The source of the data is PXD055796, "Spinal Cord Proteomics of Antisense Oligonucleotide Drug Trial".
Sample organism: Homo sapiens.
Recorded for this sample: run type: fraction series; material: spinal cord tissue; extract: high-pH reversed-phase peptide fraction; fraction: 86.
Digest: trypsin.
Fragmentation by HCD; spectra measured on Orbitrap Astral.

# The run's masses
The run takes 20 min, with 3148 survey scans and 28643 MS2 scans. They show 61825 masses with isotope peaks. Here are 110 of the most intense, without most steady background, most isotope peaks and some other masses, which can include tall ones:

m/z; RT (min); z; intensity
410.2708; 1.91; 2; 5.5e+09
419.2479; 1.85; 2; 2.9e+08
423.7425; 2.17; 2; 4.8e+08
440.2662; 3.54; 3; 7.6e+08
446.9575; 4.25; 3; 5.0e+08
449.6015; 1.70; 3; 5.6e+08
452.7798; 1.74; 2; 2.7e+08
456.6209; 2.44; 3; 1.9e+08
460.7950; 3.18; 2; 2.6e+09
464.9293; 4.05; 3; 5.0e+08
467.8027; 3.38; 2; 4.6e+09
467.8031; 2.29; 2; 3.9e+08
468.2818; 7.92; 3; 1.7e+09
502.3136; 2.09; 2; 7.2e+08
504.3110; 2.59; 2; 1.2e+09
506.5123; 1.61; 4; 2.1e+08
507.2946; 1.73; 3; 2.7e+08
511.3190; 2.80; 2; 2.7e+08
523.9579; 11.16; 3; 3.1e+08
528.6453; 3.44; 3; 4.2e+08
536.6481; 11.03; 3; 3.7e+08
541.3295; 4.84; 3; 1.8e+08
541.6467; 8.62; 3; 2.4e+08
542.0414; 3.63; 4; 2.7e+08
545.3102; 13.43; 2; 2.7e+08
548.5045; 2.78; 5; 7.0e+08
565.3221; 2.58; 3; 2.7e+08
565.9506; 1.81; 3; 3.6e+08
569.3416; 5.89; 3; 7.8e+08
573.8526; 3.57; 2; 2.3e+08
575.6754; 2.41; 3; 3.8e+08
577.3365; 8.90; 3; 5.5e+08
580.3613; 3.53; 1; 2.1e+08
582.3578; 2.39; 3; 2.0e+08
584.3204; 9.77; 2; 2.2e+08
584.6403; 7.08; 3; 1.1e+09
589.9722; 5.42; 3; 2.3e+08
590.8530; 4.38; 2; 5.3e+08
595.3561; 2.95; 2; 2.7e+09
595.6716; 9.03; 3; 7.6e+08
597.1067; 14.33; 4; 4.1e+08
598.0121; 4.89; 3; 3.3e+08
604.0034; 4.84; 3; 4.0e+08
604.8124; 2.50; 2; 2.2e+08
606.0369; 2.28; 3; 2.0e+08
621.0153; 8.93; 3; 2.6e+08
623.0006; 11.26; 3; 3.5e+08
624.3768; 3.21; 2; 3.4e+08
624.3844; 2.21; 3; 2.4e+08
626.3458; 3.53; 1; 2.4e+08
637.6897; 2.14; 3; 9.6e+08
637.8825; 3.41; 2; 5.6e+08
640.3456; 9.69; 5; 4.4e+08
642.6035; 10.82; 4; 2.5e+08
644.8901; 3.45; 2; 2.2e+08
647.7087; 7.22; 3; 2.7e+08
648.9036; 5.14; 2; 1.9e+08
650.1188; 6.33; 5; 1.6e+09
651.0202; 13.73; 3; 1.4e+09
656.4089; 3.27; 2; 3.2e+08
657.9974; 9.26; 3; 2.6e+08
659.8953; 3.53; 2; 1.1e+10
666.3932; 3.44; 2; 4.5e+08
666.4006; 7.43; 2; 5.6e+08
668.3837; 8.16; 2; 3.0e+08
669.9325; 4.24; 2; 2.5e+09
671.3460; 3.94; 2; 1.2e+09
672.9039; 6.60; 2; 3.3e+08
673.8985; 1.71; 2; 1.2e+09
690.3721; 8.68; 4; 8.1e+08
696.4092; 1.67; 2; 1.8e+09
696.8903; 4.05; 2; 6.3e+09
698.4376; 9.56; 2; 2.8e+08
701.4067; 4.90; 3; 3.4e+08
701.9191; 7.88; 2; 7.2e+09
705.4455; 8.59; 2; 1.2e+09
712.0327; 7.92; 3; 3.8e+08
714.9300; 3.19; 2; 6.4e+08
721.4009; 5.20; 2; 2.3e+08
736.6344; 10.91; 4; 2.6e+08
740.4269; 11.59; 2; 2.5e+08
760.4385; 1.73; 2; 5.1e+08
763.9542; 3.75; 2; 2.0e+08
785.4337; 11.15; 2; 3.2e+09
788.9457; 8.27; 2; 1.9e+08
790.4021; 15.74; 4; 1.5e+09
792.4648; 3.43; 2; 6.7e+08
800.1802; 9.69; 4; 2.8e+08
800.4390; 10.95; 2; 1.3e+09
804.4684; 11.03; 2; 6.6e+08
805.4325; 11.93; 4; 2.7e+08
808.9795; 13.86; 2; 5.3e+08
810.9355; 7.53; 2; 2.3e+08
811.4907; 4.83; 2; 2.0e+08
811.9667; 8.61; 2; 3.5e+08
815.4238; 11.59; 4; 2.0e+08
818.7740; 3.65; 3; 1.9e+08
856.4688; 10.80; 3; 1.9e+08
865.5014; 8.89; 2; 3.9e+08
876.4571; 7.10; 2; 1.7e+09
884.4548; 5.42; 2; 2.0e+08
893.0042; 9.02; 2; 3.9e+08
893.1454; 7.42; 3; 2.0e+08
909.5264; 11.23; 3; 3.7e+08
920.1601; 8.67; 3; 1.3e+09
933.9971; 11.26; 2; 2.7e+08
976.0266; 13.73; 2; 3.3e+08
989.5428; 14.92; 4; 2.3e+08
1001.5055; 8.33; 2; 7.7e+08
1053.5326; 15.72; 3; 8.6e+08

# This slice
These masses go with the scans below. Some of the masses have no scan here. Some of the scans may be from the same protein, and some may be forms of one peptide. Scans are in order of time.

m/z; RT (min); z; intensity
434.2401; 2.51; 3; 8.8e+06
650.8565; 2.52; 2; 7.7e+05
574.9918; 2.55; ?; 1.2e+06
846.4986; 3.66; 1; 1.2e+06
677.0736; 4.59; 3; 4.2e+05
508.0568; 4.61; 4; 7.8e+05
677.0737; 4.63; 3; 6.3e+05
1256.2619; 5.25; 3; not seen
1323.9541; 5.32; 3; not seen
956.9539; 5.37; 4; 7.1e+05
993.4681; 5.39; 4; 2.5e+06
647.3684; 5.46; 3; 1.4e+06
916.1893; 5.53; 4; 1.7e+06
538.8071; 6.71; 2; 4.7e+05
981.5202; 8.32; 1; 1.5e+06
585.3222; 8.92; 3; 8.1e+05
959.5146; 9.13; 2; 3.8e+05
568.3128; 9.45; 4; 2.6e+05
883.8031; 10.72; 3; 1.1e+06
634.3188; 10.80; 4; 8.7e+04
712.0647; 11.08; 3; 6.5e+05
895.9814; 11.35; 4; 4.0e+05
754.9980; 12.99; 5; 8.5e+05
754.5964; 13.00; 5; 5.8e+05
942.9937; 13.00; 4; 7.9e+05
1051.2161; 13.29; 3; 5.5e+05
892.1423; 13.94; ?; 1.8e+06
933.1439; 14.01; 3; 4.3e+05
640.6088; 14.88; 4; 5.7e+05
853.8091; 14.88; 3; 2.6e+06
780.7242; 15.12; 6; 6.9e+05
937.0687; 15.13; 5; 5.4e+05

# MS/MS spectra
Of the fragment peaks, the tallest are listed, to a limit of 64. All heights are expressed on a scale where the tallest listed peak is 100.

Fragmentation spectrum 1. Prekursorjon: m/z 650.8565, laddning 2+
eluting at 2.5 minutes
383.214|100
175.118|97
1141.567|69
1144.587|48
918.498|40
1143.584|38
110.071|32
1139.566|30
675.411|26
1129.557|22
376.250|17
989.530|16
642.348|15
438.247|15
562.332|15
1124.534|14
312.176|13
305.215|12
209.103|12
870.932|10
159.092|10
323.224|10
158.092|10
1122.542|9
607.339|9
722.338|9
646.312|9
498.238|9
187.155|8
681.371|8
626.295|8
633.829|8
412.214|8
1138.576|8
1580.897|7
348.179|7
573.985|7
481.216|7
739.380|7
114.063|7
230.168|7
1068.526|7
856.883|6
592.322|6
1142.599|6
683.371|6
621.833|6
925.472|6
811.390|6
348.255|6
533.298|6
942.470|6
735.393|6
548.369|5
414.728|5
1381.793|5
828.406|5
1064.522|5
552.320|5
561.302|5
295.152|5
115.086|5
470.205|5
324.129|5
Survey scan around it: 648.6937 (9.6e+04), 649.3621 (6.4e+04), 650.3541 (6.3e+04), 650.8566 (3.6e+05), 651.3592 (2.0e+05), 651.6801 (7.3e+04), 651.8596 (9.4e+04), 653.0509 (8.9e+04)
Marked peaks: 110.07 = H immonium, 158.09 = y1-17, 159.09 = W immonium, 175.12 = y1, 209.10 = AH internal, 295.15 = y2-17, 305.22 = cleaved tag, 312.18 = y2, 324.13 = DAH internal, 348.26 = a1, 376.25 = b1, 383.21 = y3, 481.22 = y4-17, 498.24 = y4, 562.33 = b2, 626.30 = y5, 642.35 = precursor-17(2+), 675.41 = b3, 739.38 = y6, 918.50 = b5, 989.53 = b6
Possible peptides: {"(tmtpro)-AWLQDAHR": "99%"}
From: Spectrin beta chain, erythrocytic (SPTB, P11277)

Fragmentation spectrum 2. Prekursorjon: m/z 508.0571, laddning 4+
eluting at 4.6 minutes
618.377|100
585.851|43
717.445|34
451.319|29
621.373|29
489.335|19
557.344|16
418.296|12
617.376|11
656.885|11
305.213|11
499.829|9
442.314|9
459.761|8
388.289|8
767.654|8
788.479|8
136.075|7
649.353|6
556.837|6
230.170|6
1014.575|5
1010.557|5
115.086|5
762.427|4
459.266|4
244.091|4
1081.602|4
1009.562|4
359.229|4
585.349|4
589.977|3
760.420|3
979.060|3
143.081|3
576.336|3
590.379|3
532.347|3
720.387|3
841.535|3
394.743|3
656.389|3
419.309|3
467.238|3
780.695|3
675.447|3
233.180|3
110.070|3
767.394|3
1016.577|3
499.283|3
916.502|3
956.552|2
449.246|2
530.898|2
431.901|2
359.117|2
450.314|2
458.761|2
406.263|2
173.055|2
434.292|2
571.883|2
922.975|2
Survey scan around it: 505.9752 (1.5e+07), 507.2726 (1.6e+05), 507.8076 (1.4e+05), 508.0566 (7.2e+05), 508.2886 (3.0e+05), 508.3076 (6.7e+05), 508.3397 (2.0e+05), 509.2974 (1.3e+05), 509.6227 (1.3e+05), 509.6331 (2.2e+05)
Marked peaks: 115.09 = AA-28 internal, 143.08 = AA internal, 173.06 = GD internal, 244.09 = AGD internal, 305.21 = cleaved tag, 359.12 = AGDD internal, 418.30 = b1, 434.29 = y1-17, 442.31 = y2(2+), 451.32 = y1, 489.34 = b2, 499.83 = y3(2+), 557.34 = y4(2+), 585.85 = y5(2+), 590.38 = a3, 618.38 = b3, 621.37 = y6(2+), 656.89 = y7(2+), 717.45 = b4, 720.39 = GDDK(tmtpro) internal, 762.43 = y9-17(2+), 788.48 = b5
Possible peptides: {"(tmtpro)-LAEVAAGDDK(tmtpro)K(tmtpro)": "99%"}
From: 14-3-3 protein zeta/delta (YWHAZ, P63104)

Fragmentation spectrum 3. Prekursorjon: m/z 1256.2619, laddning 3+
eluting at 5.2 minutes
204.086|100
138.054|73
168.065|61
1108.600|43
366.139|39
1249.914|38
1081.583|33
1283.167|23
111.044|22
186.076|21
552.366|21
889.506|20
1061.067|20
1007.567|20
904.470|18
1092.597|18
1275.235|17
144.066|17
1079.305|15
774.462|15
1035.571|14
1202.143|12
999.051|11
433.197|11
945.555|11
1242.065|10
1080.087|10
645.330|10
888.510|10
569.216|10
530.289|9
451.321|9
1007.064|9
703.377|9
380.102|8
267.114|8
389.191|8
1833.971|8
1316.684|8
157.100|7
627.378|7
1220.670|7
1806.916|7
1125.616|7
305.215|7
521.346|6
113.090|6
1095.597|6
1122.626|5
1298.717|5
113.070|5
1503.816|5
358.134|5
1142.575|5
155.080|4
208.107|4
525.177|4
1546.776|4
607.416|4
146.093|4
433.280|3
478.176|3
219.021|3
Marked peaks: 138.05 = ox HexNAc fragment, 144.07 = ox HexNAc fragment, 168.07 = ox HexNAc-2H2O, 186.08 = ox HexNAc-H2O, 204.09 = ox HexNAc, 305.22 = cleaved tag, 366.14 = ox HexHexNAc, 433.28 = b1, 451.32 = y1, 552.37 = y2, 774.46 = b4, 888.51 = b5, 1007.06 = Y0(2+), 1007.57 = Y0(2+) 13C, 1035.57 = b6, 1108.60 = y7-17, 1122.63 = b7, 1125.62 = y7, 1283.17 = Y2+Fuc(2+), 1316.68 = b9-17
Possible peptides: {"(tmtpro)-QIVENFSPNQTK(tmtpro) with an N-glycan of about 1753 Da, composition not settled, taking the precursor as the M+1 isotope peak": "90%"}
From: Neurofascin (NFASC, O94856)

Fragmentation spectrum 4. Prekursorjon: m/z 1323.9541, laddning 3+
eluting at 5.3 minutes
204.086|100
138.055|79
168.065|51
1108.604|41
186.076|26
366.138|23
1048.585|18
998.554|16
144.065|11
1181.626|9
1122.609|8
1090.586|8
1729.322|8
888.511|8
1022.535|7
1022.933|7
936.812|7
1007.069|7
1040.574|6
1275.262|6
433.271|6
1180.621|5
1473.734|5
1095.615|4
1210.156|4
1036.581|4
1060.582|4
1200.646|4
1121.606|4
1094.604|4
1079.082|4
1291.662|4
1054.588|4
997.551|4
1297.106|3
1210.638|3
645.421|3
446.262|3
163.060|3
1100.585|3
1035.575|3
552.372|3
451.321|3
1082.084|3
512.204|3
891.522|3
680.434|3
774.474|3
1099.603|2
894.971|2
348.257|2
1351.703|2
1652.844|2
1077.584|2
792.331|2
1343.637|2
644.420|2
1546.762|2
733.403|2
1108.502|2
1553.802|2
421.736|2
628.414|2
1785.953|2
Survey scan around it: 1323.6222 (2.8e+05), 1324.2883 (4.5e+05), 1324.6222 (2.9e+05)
Marked peaks: 138.06 = ox HexNAc fragment, 144.07 = ox HexNAc fragment, 168.07 = ox HexNAc-2H2O, 186.08 = ox HexNAc-H2O, 204.09 = ox HexNAc, 366.14 = ox HexHexNAc, 433.27 = b1, 446.26 = y5(2+), 451.32 = y1, 512.20 = ox HexHexNAcFuc, 552.37 = y2, 645.42 = b3, 680.43 = y3, 774.47 = b4, 888.51 = b5, 891.52 = y5, 1007.07 = Y0(2+), 1035.58 = b6, 1108.60 = y7-17, 1122.61 = b7, 1181.63 = Y1+Fuc(2+), 1210.16 = Y2(2+), 1351.70 = y9-17
Possible peptides: {"(tmtpro)-QIVENFSPNQTK(tmtpro) with an N-glycan of about 1956 Da, composition not settled, taking the precursor as the M+1 isotope peak": "90%"}
From: Neurofascin (NFASC, O94856)

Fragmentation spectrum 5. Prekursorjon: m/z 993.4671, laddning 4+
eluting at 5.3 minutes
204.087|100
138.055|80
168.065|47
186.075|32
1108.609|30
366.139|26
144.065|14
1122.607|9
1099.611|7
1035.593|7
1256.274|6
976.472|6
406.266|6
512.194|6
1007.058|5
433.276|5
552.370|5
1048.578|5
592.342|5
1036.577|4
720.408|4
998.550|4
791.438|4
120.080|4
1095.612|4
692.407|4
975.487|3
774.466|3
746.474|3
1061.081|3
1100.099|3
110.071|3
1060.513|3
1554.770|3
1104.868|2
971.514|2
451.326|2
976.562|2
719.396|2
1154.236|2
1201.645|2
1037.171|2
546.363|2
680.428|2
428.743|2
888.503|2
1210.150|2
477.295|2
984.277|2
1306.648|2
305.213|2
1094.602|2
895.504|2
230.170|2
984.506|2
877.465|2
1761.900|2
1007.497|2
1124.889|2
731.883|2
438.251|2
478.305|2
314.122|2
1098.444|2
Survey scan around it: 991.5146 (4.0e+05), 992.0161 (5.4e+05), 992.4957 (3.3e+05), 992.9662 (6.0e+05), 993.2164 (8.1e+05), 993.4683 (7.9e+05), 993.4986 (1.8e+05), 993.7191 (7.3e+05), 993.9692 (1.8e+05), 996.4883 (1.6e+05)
Marked peaks: 120.08 = F immonium, 138.06 = ox HexNAc fragment, 144.07 = ox HexNAc fragment, 168.07 = ox HexNAc-2H2O, 186.08 = ox HexNAc-H2O, 204.09 = ox HexNAc, 366.14 = ox HexHexNAc, 433.28 = b1, 451.33 = y1, 512.19 = ox HexHexNAcFuc, 546.36 = b2, 552.37 = y2, 680.43 = y3, 746.47 = a4, 774.47 = b4, 888.50 = b5, 1007.06 = Y0(2+), 1035.59 = b6, 1108.61 = y7-17, 1122.61 = b7, 1201.65 = b8-18, 1210.15 = Y2(2+)
Possible peptides: {"(tmtpro)-QIVENFSPNQTK(tmtpro) plus an N-glycan near 1956 Da; its composition is open, taking the precursor as the M+2 isotope peak": "90%"}
From: Neurofascin (NFASC, O94856)

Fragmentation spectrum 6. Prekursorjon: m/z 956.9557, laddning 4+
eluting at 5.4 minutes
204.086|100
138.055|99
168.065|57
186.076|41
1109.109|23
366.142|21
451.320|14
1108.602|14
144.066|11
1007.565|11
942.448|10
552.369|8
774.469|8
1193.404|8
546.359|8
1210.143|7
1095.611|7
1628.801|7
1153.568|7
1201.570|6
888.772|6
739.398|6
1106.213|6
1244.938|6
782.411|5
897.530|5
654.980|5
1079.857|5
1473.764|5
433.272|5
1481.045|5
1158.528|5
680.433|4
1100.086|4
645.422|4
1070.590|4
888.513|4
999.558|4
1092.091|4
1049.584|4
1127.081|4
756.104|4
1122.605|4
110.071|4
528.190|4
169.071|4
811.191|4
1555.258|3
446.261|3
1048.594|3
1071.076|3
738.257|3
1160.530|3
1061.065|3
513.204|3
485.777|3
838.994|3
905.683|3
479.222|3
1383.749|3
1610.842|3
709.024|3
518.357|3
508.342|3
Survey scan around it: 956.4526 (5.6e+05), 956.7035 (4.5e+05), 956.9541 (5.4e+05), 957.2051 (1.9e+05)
Marked peaks: nothing assigned
Possible peptides: unassigned

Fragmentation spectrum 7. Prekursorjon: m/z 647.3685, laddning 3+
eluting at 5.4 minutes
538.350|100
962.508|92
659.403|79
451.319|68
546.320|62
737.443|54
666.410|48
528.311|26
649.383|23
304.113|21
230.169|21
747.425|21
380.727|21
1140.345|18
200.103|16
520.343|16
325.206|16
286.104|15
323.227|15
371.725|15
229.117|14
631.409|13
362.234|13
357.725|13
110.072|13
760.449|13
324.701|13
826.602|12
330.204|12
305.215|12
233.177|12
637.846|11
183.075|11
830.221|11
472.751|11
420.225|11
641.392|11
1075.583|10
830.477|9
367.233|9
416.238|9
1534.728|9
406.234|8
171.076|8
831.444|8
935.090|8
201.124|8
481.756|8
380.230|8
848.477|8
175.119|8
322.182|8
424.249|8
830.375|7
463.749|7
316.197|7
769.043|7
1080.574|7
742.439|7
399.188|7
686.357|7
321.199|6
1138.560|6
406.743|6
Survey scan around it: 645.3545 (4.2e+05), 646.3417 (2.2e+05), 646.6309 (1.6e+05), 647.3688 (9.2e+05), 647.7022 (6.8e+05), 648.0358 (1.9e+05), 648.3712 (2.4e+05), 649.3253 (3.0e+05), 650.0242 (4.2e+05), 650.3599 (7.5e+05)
Marked peaks: 200.10 = QA internal, 201.12 = SL internal, 229.12 = DL internal, 286.10 = TSD-18 internal, 304.11 = TSD internal, 305.22 = cleaved tag, 324.70 = y3-18(2+), 362.23 = b1, 424.25 = y5-18(2+), 451.32 = y1, 520.34 = y2-18, 528.31 = b3-18, 538.35 = y2, 546.32 = b3, 631.41 = a4, 641.39 = b4-18, 649.38 = y3-17, 659.40 = b4, 666.41 = y3, 737.44 = y4, 742.44 = b5-18, 760.45 = b5, 848.48 = y5-17, 962.51 = b7, 1075.58 = b8
Possible peptides: {"(tmtpro)-GPSLTSDLQAQSK(tmtpro)": "99%"}
From: Vitronectin (VTN, P04004)

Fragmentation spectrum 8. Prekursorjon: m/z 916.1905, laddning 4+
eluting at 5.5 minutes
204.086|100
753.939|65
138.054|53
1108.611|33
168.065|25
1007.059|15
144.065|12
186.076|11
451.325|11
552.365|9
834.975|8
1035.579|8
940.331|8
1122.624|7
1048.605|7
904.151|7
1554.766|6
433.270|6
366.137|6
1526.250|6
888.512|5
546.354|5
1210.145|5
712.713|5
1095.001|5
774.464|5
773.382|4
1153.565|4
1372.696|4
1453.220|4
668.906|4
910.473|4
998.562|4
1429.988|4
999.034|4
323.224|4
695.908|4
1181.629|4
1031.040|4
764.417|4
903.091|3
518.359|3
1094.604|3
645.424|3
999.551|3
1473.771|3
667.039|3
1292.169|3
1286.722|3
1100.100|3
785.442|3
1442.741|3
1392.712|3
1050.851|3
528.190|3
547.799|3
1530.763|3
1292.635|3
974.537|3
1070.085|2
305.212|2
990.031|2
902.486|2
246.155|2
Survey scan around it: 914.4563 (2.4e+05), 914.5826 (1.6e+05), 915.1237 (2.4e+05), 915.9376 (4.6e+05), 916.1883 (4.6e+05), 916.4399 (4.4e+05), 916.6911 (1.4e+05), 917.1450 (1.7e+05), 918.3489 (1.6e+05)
Marked peaks: nothing assigned
Possible peptides: no peptide assigned

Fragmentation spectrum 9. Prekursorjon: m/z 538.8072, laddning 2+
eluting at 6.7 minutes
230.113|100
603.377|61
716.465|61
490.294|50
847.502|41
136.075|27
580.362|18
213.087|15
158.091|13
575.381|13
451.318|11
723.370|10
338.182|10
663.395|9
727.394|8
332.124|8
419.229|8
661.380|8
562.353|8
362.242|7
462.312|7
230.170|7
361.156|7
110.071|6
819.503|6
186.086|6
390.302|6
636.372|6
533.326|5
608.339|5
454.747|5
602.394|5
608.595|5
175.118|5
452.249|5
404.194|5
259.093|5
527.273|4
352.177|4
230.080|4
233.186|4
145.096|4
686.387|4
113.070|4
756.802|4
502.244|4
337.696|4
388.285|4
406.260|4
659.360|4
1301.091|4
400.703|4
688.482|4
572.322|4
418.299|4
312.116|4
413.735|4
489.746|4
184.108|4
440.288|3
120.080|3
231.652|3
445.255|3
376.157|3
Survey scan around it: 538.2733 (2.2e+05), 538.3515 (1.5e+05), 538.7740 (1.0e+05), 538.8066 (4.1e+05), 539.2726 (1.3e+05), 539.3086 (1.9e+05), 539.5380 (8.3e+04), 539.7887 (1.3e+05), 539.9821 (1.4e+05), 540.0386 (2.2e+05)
Marked peaks: 213.09 = y2-17, 230.11 = y2, 361.16 = y3, 362.24 = b1, 490.29 = b2, 575.38 = a3, 603.38 = b3, 716.47 = b4, 819.50 = a5, 847.50 = b5
Possible peptides: {"(tmtpro)-GQILMPN": "85%", "other": "15%"}
From: Large ribosomal subunit protein eL32 (RPL32, P62910)

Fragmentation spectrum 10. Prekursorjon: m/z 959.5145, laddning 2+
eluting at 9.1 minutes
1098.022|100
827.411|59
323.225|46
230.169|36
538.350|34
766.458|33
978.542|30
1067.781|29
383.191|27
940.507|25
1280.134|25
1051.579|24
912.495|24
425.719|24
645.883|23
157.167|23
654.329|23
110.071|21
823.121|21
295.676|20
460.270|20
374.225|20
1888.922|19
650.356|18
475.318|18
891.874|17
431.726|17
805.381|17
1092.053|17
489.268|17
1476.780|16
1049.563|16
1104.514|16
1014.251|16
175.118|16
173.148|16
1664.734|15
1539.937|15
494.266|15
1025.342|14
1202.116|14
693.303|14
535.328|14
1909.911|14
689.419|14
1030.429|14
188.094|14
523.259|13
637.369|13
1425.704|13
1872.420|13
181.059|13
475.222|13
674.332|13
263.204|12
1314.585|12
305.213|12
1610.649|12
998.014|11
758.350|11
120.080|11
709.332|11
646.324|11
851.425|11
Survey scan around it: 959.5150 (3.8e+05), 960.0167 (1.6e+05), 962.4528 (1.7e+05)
Marked peaks: 305.21 = cleaved tag, 538.35 = y2, 766.46 = y4, 827.41 = b5, 978.54 = y6
Possible peptides: {"(tmtpro)-YGNMGLPDIDSK(tmtpro)": "90%"}
From: Protein unc-93 homolog B1 (UNC93B1, Q9H1C4)

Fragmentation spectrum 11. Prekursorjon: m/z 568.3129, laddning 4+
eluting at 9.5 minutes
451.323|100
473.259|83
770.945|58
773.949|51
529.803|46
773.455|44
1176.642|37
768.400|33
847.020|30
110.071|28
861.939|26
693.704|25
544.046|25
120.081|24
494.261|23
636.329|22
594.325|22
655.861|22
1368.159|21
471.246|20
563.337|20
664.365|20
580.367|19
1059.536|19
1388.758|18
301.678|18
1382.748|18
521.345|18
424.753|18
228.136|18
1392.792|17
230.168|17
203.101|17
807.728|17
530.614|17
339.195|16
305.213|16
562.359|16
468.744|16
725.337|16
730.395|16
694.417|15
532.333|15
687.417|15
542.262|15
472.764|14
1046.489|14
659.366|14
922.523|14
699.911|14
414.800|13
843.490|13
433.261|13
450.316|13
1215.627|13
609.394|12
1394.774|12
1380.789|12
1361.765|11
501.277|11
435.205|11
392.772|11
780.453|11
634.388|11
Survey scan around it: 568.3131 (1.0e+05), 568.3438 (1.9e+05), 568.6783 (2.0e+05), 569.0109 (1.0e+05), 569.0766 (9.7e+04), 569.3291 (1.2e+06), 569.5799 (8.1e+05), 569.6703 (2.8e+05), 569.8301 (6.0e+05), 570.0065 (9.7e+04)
Marked peaks: 110.07 = H immonium, 120.08 = F immonium, 305.21 = cleaved tag, 451.32 = y1, 473.26 = b5(2+), 529.80 = b6(2+), 562.36 = y2-18, 563.34 = y2-17, 580.37 = y2, 594.33 = b7(2+), 636.33 = b8-17(2+), 664.37 = b9-18(2+), 694.42 = b3
Possible peptides: {"(tmtpro)-LEFHNIETGIMTEK(tmtpro)": "90%"}
From: Neurexin-3 (NRXN3, Q9Y4C0)

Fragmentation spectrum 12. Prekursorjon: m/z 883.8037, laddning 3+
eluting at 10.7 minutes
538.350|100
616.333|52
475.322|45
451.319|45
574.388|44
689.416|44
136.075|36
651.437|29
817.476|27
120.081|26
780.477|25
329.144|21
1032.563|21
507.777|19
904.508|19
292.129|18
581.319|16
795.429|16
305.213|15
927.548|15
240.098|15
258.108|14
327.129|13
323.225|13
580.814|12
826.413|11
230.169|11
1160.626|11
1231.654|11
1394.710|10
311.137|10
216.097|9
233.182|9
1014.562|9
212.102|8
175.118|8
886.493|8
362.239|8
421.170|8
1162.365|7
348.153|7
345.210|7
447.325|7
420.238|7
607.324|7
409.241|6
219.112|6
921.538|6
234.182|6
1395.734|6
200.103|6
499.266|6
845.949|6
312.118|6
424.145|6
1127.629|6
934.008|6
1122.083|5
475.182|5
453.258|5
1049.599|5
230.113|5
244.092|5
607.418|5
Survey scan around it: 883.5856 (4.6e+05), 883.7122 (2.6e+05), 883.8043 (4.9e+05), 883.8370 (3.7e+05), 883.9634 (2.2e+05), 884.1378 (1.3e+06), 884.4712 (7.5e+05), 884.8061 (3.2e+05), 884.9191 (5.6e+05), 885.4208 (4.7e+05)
Marked peaks: 120.08 = F immonium, 136.08 = Y immonium, 200.10 = QA internal, 216.10 = QS internal, 219.11 = AF internal, 230.11 = QE-28 internal, 240.10 = QE-18 internal, 244.09 = DQ internal, 258.11 = QE internal, 292.13 = YQ internal, 305.21 = cleaved tag, 311.14 = QEA-18 internal, 329.14 = QEA internal, 348.15 = EAF internal, 362.24 = b1, 421.17 = YQE internal, 447.33 = a2, 451.32 = y1, 475.32 = b2, 538.35 = y2, 574.39 = b3, 651.44 = y3, 689.42 = b4, 780.48 = y4, 817.48 = b5, 886.49 = b6-18, 904.51 = b6, 927.55 = y5, 1014.56 = b7-18, 1032.56 = b7, 1127.63 = y7, 1160.63 = b8, 1231.65 = b9, 1394.71 = b10
Possible peptides: {"(tmtpro)-GIVDQSQQAYQEAFEISK(tmtpro)": "99%"}
From: 14-3-3 protein zeta/delta (YWHAZ, P63104)

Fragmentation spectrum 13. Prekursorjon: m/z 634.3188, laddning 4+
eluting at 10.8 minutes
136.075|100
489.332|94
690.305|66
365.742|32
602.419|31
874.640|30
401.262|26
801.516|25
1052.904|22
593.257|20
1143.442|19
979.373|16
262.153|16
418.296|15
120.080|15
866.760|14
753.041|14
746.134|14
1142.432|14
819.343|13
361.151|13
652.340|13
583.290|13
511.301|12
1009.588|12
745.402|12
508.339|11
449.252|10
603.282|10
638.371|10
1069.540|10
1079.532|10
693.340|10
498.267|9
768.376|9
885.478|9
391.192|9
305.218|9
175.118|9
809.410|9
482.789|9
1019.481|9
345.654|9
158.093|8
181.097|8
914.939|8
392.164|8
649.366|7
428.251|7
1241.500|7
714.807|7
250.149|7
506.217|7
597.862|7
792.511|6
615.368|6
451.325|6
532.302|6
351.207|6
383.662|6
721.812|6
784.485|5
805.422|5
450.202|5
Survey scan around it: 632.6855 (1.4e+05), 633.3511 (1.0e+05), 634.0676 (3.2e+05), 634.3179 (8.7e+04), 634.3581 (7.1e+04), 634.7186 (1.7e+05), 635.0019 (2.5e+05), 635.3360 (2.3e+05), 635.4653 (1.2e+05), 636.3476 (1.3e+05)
Marked peaks: 136.08 = Y immonium, 158.09 = y1-17, 175.12 = y1, 262.15 = y2, 345.65 = y6(2+), 391.19 = y3, 418.30 = b1, 489.33 = b2, 506.22 = y4, 593.26 = y5, 602.42 = b3, 690.31 = y6, 784.49 = b5-17, 801.52 = b5, 819.34 = y7, 979.37 = y8, 1142.43 = y9, 1143.44 = y9 13C, 1241.50 = y10
Possible peptides: {"(tmtpro)-LAIQAYGASIVYC(cam)EPSDESR picked at isotope +1": "99%"}
From: Serine racemase (SRR, Q9GZT4)

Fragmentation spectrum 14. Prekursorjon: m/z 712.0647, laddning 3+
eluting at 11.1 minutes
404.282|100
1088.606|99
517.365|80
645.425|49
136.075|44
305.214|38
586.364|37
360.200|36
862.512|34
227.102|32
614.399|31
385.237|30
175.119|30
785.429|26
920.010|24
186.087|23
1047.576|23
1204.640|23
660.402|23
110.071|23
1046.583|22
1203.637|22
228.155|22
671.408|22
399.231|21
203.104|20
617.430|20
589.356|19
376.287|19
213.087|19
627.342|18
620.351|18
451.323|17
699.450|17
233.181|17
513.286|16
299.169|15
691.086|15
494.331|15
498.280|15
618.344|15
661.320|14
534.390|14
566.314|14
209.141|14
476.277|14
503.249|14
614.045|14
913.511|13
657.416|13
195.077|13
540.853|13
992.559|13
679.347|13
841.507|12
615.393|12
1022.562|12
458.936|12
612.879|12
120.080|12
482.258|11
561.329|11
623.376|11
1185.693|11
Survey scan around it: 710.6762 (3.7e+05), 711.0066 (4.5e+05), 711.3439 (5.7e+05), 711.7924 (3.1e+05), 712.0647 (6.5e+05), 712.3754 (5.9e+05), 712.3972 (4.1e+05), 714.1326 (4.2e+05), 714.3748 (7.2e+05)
Marked peaks: 136.08 = Y immonium, 175.12 = y1, 186.09 = QG internal, 213.09 = DP internal, 227.10 = PE internal, 299.17 = IQG internal, 305.21 = cleaved tag, 360.20 = y3, 376.29 = a1, 404.28 = b1, 503.25 = PEYL internal, 517.37 = b2, 586.36 = y5, 617.43 = a3, 645.43 = b3, 699.45 = y6, 862.51 = y7, 1046.58 = b7, 1088.61 = y9, 1203.64 = y10, 1204.64 = y10 13C
Possible peptides: {"(tmtpro)-VIQGQTDPEYLLLGQR": "99%"}
From: Spectrin beta chain, erythrocytic (SPTB, P11277)

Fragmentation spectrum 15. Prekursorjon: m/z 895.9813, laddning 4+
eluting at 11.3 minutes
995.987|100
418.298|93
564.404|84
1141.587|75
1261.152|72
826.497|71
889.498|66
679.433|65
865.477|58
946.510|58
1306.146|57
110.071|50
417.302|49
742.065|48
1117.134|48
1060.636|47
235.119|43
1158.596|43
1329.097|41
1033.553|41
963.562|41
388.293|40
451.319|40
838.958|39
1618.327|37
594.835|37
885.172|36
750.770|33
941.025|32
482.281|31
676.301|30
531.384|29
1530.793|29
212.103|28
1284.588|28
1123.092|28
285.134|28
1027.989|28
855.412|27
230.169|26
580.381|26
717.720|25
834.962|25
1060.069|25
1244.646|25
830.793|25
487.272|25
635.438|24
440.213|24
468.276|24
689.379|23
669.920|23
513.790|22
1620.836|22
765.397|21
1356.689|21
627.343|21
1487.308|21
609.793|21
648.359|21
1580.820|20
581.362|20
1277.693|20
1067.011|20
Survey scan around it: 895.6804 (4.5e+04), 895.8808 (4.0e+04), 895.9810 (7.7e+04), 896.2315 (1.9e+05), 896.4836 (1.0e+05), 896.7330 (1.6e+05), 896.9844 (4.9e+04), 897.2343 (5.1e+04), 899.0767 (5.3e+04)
Marked peaks: 110.07 = H immonium, 418.30 = b1, 440.21 = PNLD internal, 451.32 = y1, 482.28 = y5(2+), 531.38 = b2, 564.40 = y2, 594.84 = y7(2+), 679.43 = y3, 742.07 = y13(3+), 765.40 = y10(2+), 826.50 = y4, 889.50 = b5, 946.51 = b6, 963.56 = y5, 1033.55 = b7, 1244.65 = b9, 1261.15 = b17(2+)
Possible peptides: {"(tmtpro)-ILNEDGSPNLDFK(tmtpro)PEDQPHFDIK(tmtpro)": "99%"}
From: Neudesin (NENF, Q9UMX5)

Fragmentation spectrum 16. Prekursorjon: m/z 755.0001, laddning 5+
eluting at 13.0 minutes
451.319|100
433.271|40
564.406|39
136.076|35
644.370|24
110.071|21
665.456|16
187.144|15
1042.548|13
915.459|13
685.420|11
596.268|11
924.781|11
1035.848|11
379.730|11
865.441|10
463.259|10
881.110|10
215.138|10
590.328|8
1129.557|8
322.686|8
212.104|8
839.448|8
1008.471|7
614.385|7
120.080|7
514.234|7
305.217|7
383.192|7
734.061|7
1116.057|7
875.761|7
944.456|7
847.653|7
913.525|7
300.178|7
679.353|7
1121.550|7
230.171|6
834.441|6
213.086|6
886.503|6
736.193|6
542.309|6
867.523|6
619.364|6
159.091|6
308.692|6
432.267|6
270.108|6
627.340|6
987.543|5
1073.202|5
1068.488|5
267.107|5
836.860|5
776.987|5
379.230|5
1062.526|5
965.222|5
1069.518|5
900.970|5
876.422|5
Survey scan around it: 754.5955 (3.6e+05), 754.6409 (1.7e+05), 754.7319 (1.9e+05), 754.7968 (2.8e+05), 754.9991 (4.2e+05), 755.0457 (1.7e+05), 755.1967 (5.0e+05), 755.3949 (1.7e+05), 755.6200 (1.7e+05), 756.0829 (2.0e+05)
Marked peaks: 110.07 = H immonium, 136.08 = Y immonium, 159.09 = W immonium, 187.14 = TI-28 internal, 212.10 = PN internal, 215.14 = TI internal, 267.11 = EH internal, 305.22 = cleaved tag, 433.27 = b1, 451.32 = y1, 564.41 = y2, 627.34 = b3-17, 644.37 = b3, 665.46 = y3, 867.52 = y5-18, 886.50 = b5, 987.54 = b6, 1129.56 = b16(2+)
Possible peptides: {"(tmtpro)-QPNLETINLEWDHPEHPNGIMIGYTLK(tmtpro) picked at isotope +3": "85%", "other": "15%"}
From: Neurofascin (NFASC, O94856)

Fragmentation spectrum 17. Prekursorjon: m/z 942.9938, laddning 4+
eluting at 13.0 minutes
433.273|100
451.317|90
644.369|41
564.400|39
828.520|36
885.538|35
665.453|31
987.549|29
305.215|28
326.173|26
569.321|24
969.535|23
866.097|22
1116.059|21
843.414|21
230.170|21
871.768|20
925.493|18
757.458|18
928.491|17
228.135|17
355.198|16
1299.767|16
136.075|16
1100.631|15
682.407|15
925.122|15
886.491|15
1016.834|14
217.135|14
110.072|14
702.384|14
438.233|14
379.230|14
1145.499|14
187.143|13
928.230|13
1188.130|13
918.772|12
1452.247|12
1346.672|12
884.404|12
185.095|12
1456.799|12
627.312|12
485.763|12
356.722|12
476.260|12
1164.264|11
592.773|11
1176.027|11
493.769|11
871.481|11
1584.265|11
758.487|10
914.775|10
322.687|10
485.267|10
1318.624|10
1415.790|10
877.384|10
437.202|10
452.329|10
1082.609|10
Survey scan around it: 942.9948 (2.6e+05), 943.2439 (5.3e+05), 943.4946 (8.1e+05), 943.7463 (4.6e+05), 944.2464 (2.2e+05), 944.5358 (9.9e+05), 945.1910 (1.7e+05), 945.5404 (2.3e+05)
Marked peaks: 110.07 = H immonium, 136.08 = Y immonium, 228.14 = NL internal, 305.22 = cleaved tag, 433.27 = b1, 451.32 = y1, 564.40 = y2, 644.37 = b3, 665.45 = y3, 757.46 = b4, 828.52 = y4, 885.54 = y5, 886.49 = b5, 969.54 = b6-18, 987.55 = b6, 1082.61 = b7-18, 1100.63 = b7, 1299.77 = y9, 1456.80 = b10
Possible peptides: {"(tmtpro)-QPNLETINLEWDHPEHPN(deam)GIMIGYTLK(tmtpro)": "85%", "other": "15%"}
From: Neurofascin (NFASC, O94856)

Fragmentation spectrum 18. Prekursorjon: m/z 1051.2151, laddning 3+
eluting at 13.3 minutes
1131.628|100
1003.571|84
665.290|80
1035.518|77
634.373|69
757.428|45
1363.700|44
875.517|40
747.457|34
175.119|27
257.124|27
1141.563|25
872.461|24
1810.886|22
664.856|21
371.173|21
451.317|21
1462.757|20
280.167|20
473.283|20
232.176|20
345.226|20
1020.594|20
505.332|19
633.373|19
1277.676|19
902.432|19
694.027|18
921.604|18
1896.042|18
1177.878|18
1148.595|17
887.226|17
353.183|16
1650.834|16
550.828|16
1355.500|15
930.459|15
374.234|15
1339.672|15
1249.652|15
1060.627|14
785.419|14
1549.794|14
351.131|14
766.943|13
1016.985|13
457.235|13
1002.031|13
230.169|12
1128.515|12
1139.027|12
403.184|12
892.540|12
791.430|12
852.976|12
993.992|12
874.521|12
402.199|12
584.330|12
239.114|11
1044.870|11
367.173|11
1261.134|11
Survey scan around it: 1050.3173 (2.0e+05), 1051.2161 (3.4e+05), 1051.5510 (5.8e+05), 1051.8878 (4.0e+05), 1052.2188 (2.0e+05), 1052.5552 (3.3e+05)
Marked peaks: 175.12 = y1, 257.12 = QQ internal, 345.23 = y3, 371.17 = PLC(cam) internal, 402.20 = TSVN internal, 473.28 = y4, 505.33 = b2, 634.37 = b3, 747.46 = b4, 757.43 = y7, 872.46 = y8, 875.52 = b5, 1003.57 = b6, 1035.52 = y9, 1131.63 = b7, 1148.60 = y10, 1249.65 = y11, 1363.70 = y12, 1462.76 = y13, 1549.79 = y14, 1650.83 = y15, 1810.89 = y16
Possible peptides: {"(tmtpro)-VTELQQQPLC(cam)TSVNTIYDNAVQGLR": "99%"}
From: Leucine-rich repeat-containing protein 59 (LRRC59, Q96AG4)

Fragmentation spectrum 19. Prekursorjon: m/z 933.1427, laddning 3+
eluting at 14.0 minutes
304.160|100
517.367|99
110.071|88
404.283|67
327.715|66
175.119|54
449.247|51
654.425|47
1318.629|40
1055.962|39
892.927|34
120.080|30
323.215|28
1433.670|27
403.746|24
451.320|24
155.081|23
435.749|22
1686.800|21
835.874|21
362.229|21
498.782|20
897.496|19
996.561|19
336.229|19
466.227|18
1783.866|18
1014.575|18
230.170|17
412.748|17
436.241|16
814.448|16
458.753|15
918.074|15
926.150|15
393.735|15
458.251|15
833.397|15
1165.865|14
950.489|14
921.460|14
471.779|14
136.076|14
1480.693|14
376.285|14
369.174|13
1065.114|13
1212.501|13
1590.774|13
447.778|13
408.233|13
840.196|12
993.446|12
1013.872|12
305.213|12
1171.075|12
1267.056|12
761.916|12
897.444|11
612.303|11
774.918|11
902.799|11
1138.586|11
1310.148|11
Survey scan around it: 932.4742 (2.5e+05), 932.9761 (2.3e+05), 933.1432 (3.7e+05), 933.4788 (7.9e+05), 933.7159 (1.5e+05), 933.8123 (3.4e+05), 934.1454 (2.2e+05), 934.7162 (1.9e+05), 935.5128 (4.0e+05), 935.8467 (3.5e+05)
Marked peaks: 110.07 = H immonium, 120.08 = F immonium, 136.08 = Y immonium, 155.08 = PG internal, 175.12 = y1, 304.16 = y2, 305.21 = cleaved tag, 327.72 = b3(2+), 369.17 = PGVD internal, 376.29 = a1, 404.28 = b1, 449.25 = b5-18(2+), 458.25 = b5(2+), 458.75 = b5(2+) 13C, 466.23 = PPGVD internal, 498.78 = b6-18(2+), 517.37 = b2, 654.43 = b3, 774.92 = b12-18(2+), 814.45 = b4, 897.50 = b5-18, 921.46 = y7, 996.56 = b6-18, 1014.58 = b6, 1318.63 = y10, 1433.67 = y11, 1686.80 = y14, 1783.87 = y15
Possible peptides: {"(tmtpro)-VIHC(cam)TVPPGVDSFYLEIFDER": "99%"}
From: Toll-interacting protein (TOLLIP, Q9H0E2)

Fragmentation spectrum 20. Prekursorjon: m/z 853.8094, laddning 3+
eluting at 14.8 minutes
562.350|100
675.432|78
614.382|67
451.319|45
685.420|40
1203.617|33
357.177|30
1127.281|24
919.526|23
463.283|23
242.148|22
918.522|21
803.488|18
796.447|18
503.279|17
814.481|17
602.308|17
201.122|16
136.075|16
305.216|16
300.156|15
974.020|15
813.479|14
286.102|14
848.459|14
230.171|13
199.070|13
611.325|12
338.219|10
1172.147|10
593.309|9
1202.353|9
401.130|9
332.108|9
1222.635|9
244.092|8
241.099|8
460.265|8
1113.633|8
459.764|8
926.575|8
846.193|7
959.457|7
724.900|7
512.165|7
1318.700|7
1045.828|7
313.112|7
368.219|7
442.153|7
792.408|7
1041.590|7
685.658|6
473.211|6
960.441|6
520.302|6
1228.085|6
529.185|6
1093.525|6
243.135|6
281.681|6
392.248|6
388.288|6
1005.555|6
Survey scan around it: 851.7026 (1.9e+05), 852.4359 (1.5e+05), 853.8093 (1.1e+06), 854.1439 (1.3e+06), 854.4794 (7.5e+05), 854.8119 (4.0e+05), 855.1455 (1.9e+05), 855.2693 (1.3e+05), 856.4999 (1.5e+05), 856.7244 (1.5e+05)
Marked peaks: 136.08 = Y immonium, 201.12 = SI internal, 242.15 = LQ internal, 244.09 = QD internal, 300.16 = LAD internal, 305.22 = cleaved tag, 332.11 = DSE internal, 357.18 = LQD internal, 392.25 = b1, 451.32 = y1, 463.28 = b2, 562.35 = b3, 614.38 = y2, 675.43 = b4, 685.42 = y3, 796.45 = y4-17, 803.49 = b5, 813.48 = y4, 918.52 = b6, 919.53 = b6 13C, 1005.56 = b7, 1041.59 = y6, 1203.62 = b9-18
Possible peptides: {"(tmtpro)-SAVLQDSESILADLQAYK(tmtpro)": "99%"}
From: CYFIP-related Rac1 interactor A (CYRIA, Q9H0Q0)

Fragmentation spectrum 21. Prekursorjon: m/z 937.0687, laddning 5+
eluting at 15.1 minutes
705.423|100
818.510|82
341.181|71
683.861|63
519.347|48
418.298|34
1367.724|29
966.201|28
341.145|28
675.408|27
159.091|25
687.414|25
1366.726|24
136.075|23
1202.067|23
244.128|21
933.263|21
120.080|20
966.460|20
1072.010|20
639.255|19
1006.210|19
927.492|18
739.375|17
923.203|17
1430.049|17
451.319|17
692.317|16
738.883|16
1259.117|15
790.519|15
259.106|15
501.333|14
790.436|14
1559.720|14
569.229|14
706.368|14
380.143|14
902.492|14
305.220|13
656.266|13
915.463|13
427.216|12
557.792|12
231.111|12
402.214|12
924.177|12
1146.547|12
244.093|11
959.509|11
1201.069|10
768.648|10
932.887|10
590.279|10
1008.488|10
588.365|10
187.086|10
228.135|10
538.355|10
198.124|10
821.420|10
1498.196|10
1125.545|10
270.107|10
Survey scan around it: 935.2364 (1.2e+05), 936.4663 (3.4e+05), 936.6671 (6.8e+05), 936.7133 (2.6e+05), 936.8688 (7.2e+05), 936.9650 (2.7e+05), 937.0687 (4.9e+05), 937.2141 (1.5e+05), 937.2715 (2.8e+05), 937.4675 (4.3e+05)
Marked peaks: 120.08 = F immonium, 136.08 = Y immonium, 159.09 = W immonium, 228.14 = VQ internal, 244.09 = DQ internal, 270.11 = PGD internal, 341.15 = PGDA internal, 380.14 = TDY internal, 418.30 = b1, 427.22 = PITD internal, 451.32 = y1, 501.33 = b2-18, 519.35 = b2, 538.36 = y2, 569.23 = PGDANN internal, 590.28 = PITDY internal, 675.41 = y3, 683.86 = y9(2+), 687.41 = b3-18, 692.32 = PGVWHD internal, 705.42 = b3, 738.88 = y10-18(2+), 739.38 = y10-17(2+), 790.44 = y4, 818.51 = b4, 821.42 = y11(2+), 927.49 = y5, 1072.01 = y15(2+), 1201.07 = y17-17(2+), 1259.12 = y18(2+), 1366.73 = y9, 1367.72 = y9 13C, 1498.20 = y22(2+)
Possible peptides: {"(tmtpro)-LTWIPGDANNSPITDYVVQFEEDQFQPGVWHDHSK(tmtpro) picked at isotope +3": "85%", "other": "15%"}
From: Neurofascin (NFASC, O94856)

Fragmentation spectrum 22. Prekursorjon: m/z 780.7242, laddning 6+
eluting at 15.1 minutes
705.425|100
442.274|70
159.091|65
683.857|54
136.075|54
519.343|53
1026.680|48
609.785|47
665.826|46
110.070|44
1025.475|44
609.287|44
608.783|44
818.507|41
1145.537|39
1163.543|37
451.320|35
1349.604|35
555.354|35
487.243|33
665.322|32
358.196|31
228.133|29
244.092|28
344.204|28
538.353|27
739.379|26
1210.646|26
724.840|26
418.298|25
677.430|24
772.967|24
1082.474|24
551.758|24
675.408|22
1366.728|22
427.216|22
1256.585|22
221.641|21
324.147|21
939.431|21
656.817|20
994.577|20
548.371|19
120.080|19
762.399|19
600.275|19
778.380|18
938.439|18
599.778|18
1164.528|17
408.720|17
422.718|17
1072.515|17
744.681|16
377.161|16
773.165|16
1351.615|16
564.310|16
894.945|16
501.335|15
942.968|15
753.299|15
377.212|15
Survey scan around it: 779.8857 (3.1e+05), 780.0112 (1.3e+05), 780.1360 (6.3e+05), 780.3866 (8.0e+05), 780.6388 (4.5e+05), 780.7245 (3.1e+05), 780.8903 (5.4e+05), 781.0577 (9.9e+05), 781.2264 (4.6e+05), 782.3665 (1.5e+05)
Marked peaks: 110.07 = H immonium, 120.08 = F immonium, 136.08 = Y immonium, 159.09 = W immonium, 244.09 = GDA internal, 418.30 = b1, 427.22 = PITD internal, 451.32 = y1, 501.34 = b2-18, 519.34 = b2, 538.35 = y2, 675.41 = y3, 677.43 = a3, 683.86 = y9(2+), 705.43 = b3, 739.38 = y10-17(2+), 818.51 = b4, 942.97 = y13(2+), 1145.54 = y16(2+), 1366.73 = y9
Possible peptides: {"(tmtpro)-LTWIPGDANNSPITDYVVQFEEDQFQPGVWHDHSK(tmtpro) picked at isotope +1": "85%", "other": "15%"}
From: Neurofascin (NFASC, O94856)

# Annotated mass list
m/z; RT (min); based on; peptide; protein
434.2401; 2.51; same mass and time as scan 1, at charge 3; (tmtpro)-AWLQDAHR; SPTB
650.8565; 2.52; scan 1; (tmtpro)-AWLQDAHR; SPTB
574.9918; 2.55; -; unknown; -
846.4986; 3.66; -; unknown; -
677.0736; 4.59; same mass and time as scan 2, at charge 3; (tmtpro)-LAEVAAGDDK(tmtpro)K(tmtpro); YWHAZ
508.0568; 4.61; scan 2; (tmtpro)-LAEVAAGDDK(tmtpro)K(tmtpro); YWHAZ
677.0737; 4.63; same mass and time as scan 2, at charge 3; (tmtpro)-LAEVAAGDDK(tmtpro)K(tmtpro); YWHAZ
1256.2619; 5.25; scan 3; (tmtpro)-QIVENFSPNQTK(tmtpro), glycosylated (about 1753 Da of glycan, composition uncertain), taking the precursor as the M+1 isotope peak; NFASC
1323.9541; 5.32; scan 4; (tmtpro)-QIVENFSPNQTK(tmtpro), glycosylated (about 1956 Da of glycan, composition uncertain), taking the precursor as the M+1 isotope peak; NFASC
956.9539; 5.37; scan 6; unknown; -
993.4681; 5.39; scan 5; (tmtpro)-QIVENFSPNQTK(tmtpro) with an N-glycan of about 1956 Da, composition not settled, taking the precursor as the M+2 isotope peak; NFASC
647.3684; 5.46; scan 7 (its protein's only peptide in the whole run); (tmtpro)-GPSLTSDLQAQSK(tmtpro); VTN (rests on one peptide)
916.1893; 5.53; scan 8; unknown; -
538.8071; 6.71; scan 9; (tmtpro)-GQILMPN; RPL32
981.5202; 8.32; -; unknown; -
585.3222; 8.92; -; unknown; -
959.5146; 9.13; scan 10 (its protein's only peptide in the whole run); (tmtpro)-YGNMGLPDIDSK(tmtpro); UNC93B1 (rests on one peptide)
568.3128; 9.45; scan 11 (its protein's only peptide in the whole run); (tmtpro)-LEFHNIETGIMTEK(tmtpro); NRXN3 (rests on one peptide)
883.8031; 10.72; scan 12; (tmtpro)-GIVDQSQQAYQEAFEISK(tmtpro); YWHAZ
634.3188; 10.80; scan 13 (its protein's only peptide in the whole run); (tmtpro)-LAIQAYGASIVYC(cam)EPSDESR picked at isotope +1; SRR (rests on one peptide)
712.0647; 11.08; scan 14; (tmtpro)-VIQGQTDPEYLLLGQR; SPTB
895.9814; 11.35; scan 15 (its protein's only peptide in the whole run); (tmtpro)-ILNEDGSPNLDFK(tmtpro)PEDQPHFDIK(tmtpro); NENF (rests on one peptide)
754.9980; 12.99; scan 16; (tmtpro)-QPNLETINLEWDHPEHPNGIMIGYTLK(tmtpro) picked at isotope +3; NFASC
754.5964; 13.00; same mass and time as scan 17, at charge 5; (tmtpro)-QPNLETINLEWDHPEHPN(deam)GIMIGYTLK(tmtpro); NFASC
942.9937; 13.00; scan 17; (tmtpro)-QPNLETINLEWDHPEHPN(deam)GIMIGYTLK(tmtpro); NFASC
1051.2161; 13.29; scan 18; (tmtpro)-VTELQQQPLC(cam)TSVNTIYDNAVQGLR; LRRC59
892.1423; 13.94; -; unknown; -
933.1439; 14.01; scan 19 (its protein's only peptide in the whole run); (tmtpro)-VIHC(cam)TVPPGVDSFYLEIFDER; TOLLIP (rests on one peptide)
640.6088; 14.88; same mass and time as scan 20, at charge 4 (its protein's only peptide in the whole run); (tmtpro)-SAVLQDSESILADLQAYK(tmtpro); CYRIA (rests on one peptide)
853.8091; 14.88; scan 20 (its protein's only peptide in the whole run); (tmtpro)-SAVLQDSESILADLQAYK(tmtpro); CYRIA (rests on one peptide)
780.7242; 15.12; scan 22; (tmtpro)-LTWIPGDANNSPITDYVVQFEEDQFQPGVWHDHSK(tmtpro) picked at isotope +1; NFASC
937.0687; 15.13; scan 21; (tmtpro)-LTWIPGDANNSPITDYVVQFEEDQFQPGVWHDHSK(tmtpro) picked at isotope +3; NFASC

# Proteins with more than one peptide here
- Scans 1 and 14: 2 peptides of Spectrin beta chain, erythrocytic (SPTB, P11277). These scans cover residues 757-764 and 1127-1142 of its 2137 residues.
- Scans 2 and 12: 2 peptides of 14-3-3 protein zeta/delta (YWHAZ, P63104). These scans cover residues 129-157 of its 245 residues.
- Scans 3, 4, 5, 16, 17, 21 and 22: 3 peptides of Neurofascin (NFASC, O94856). These scans cover residues 646-680, 942-968 and 980-991 of its 1347 residues.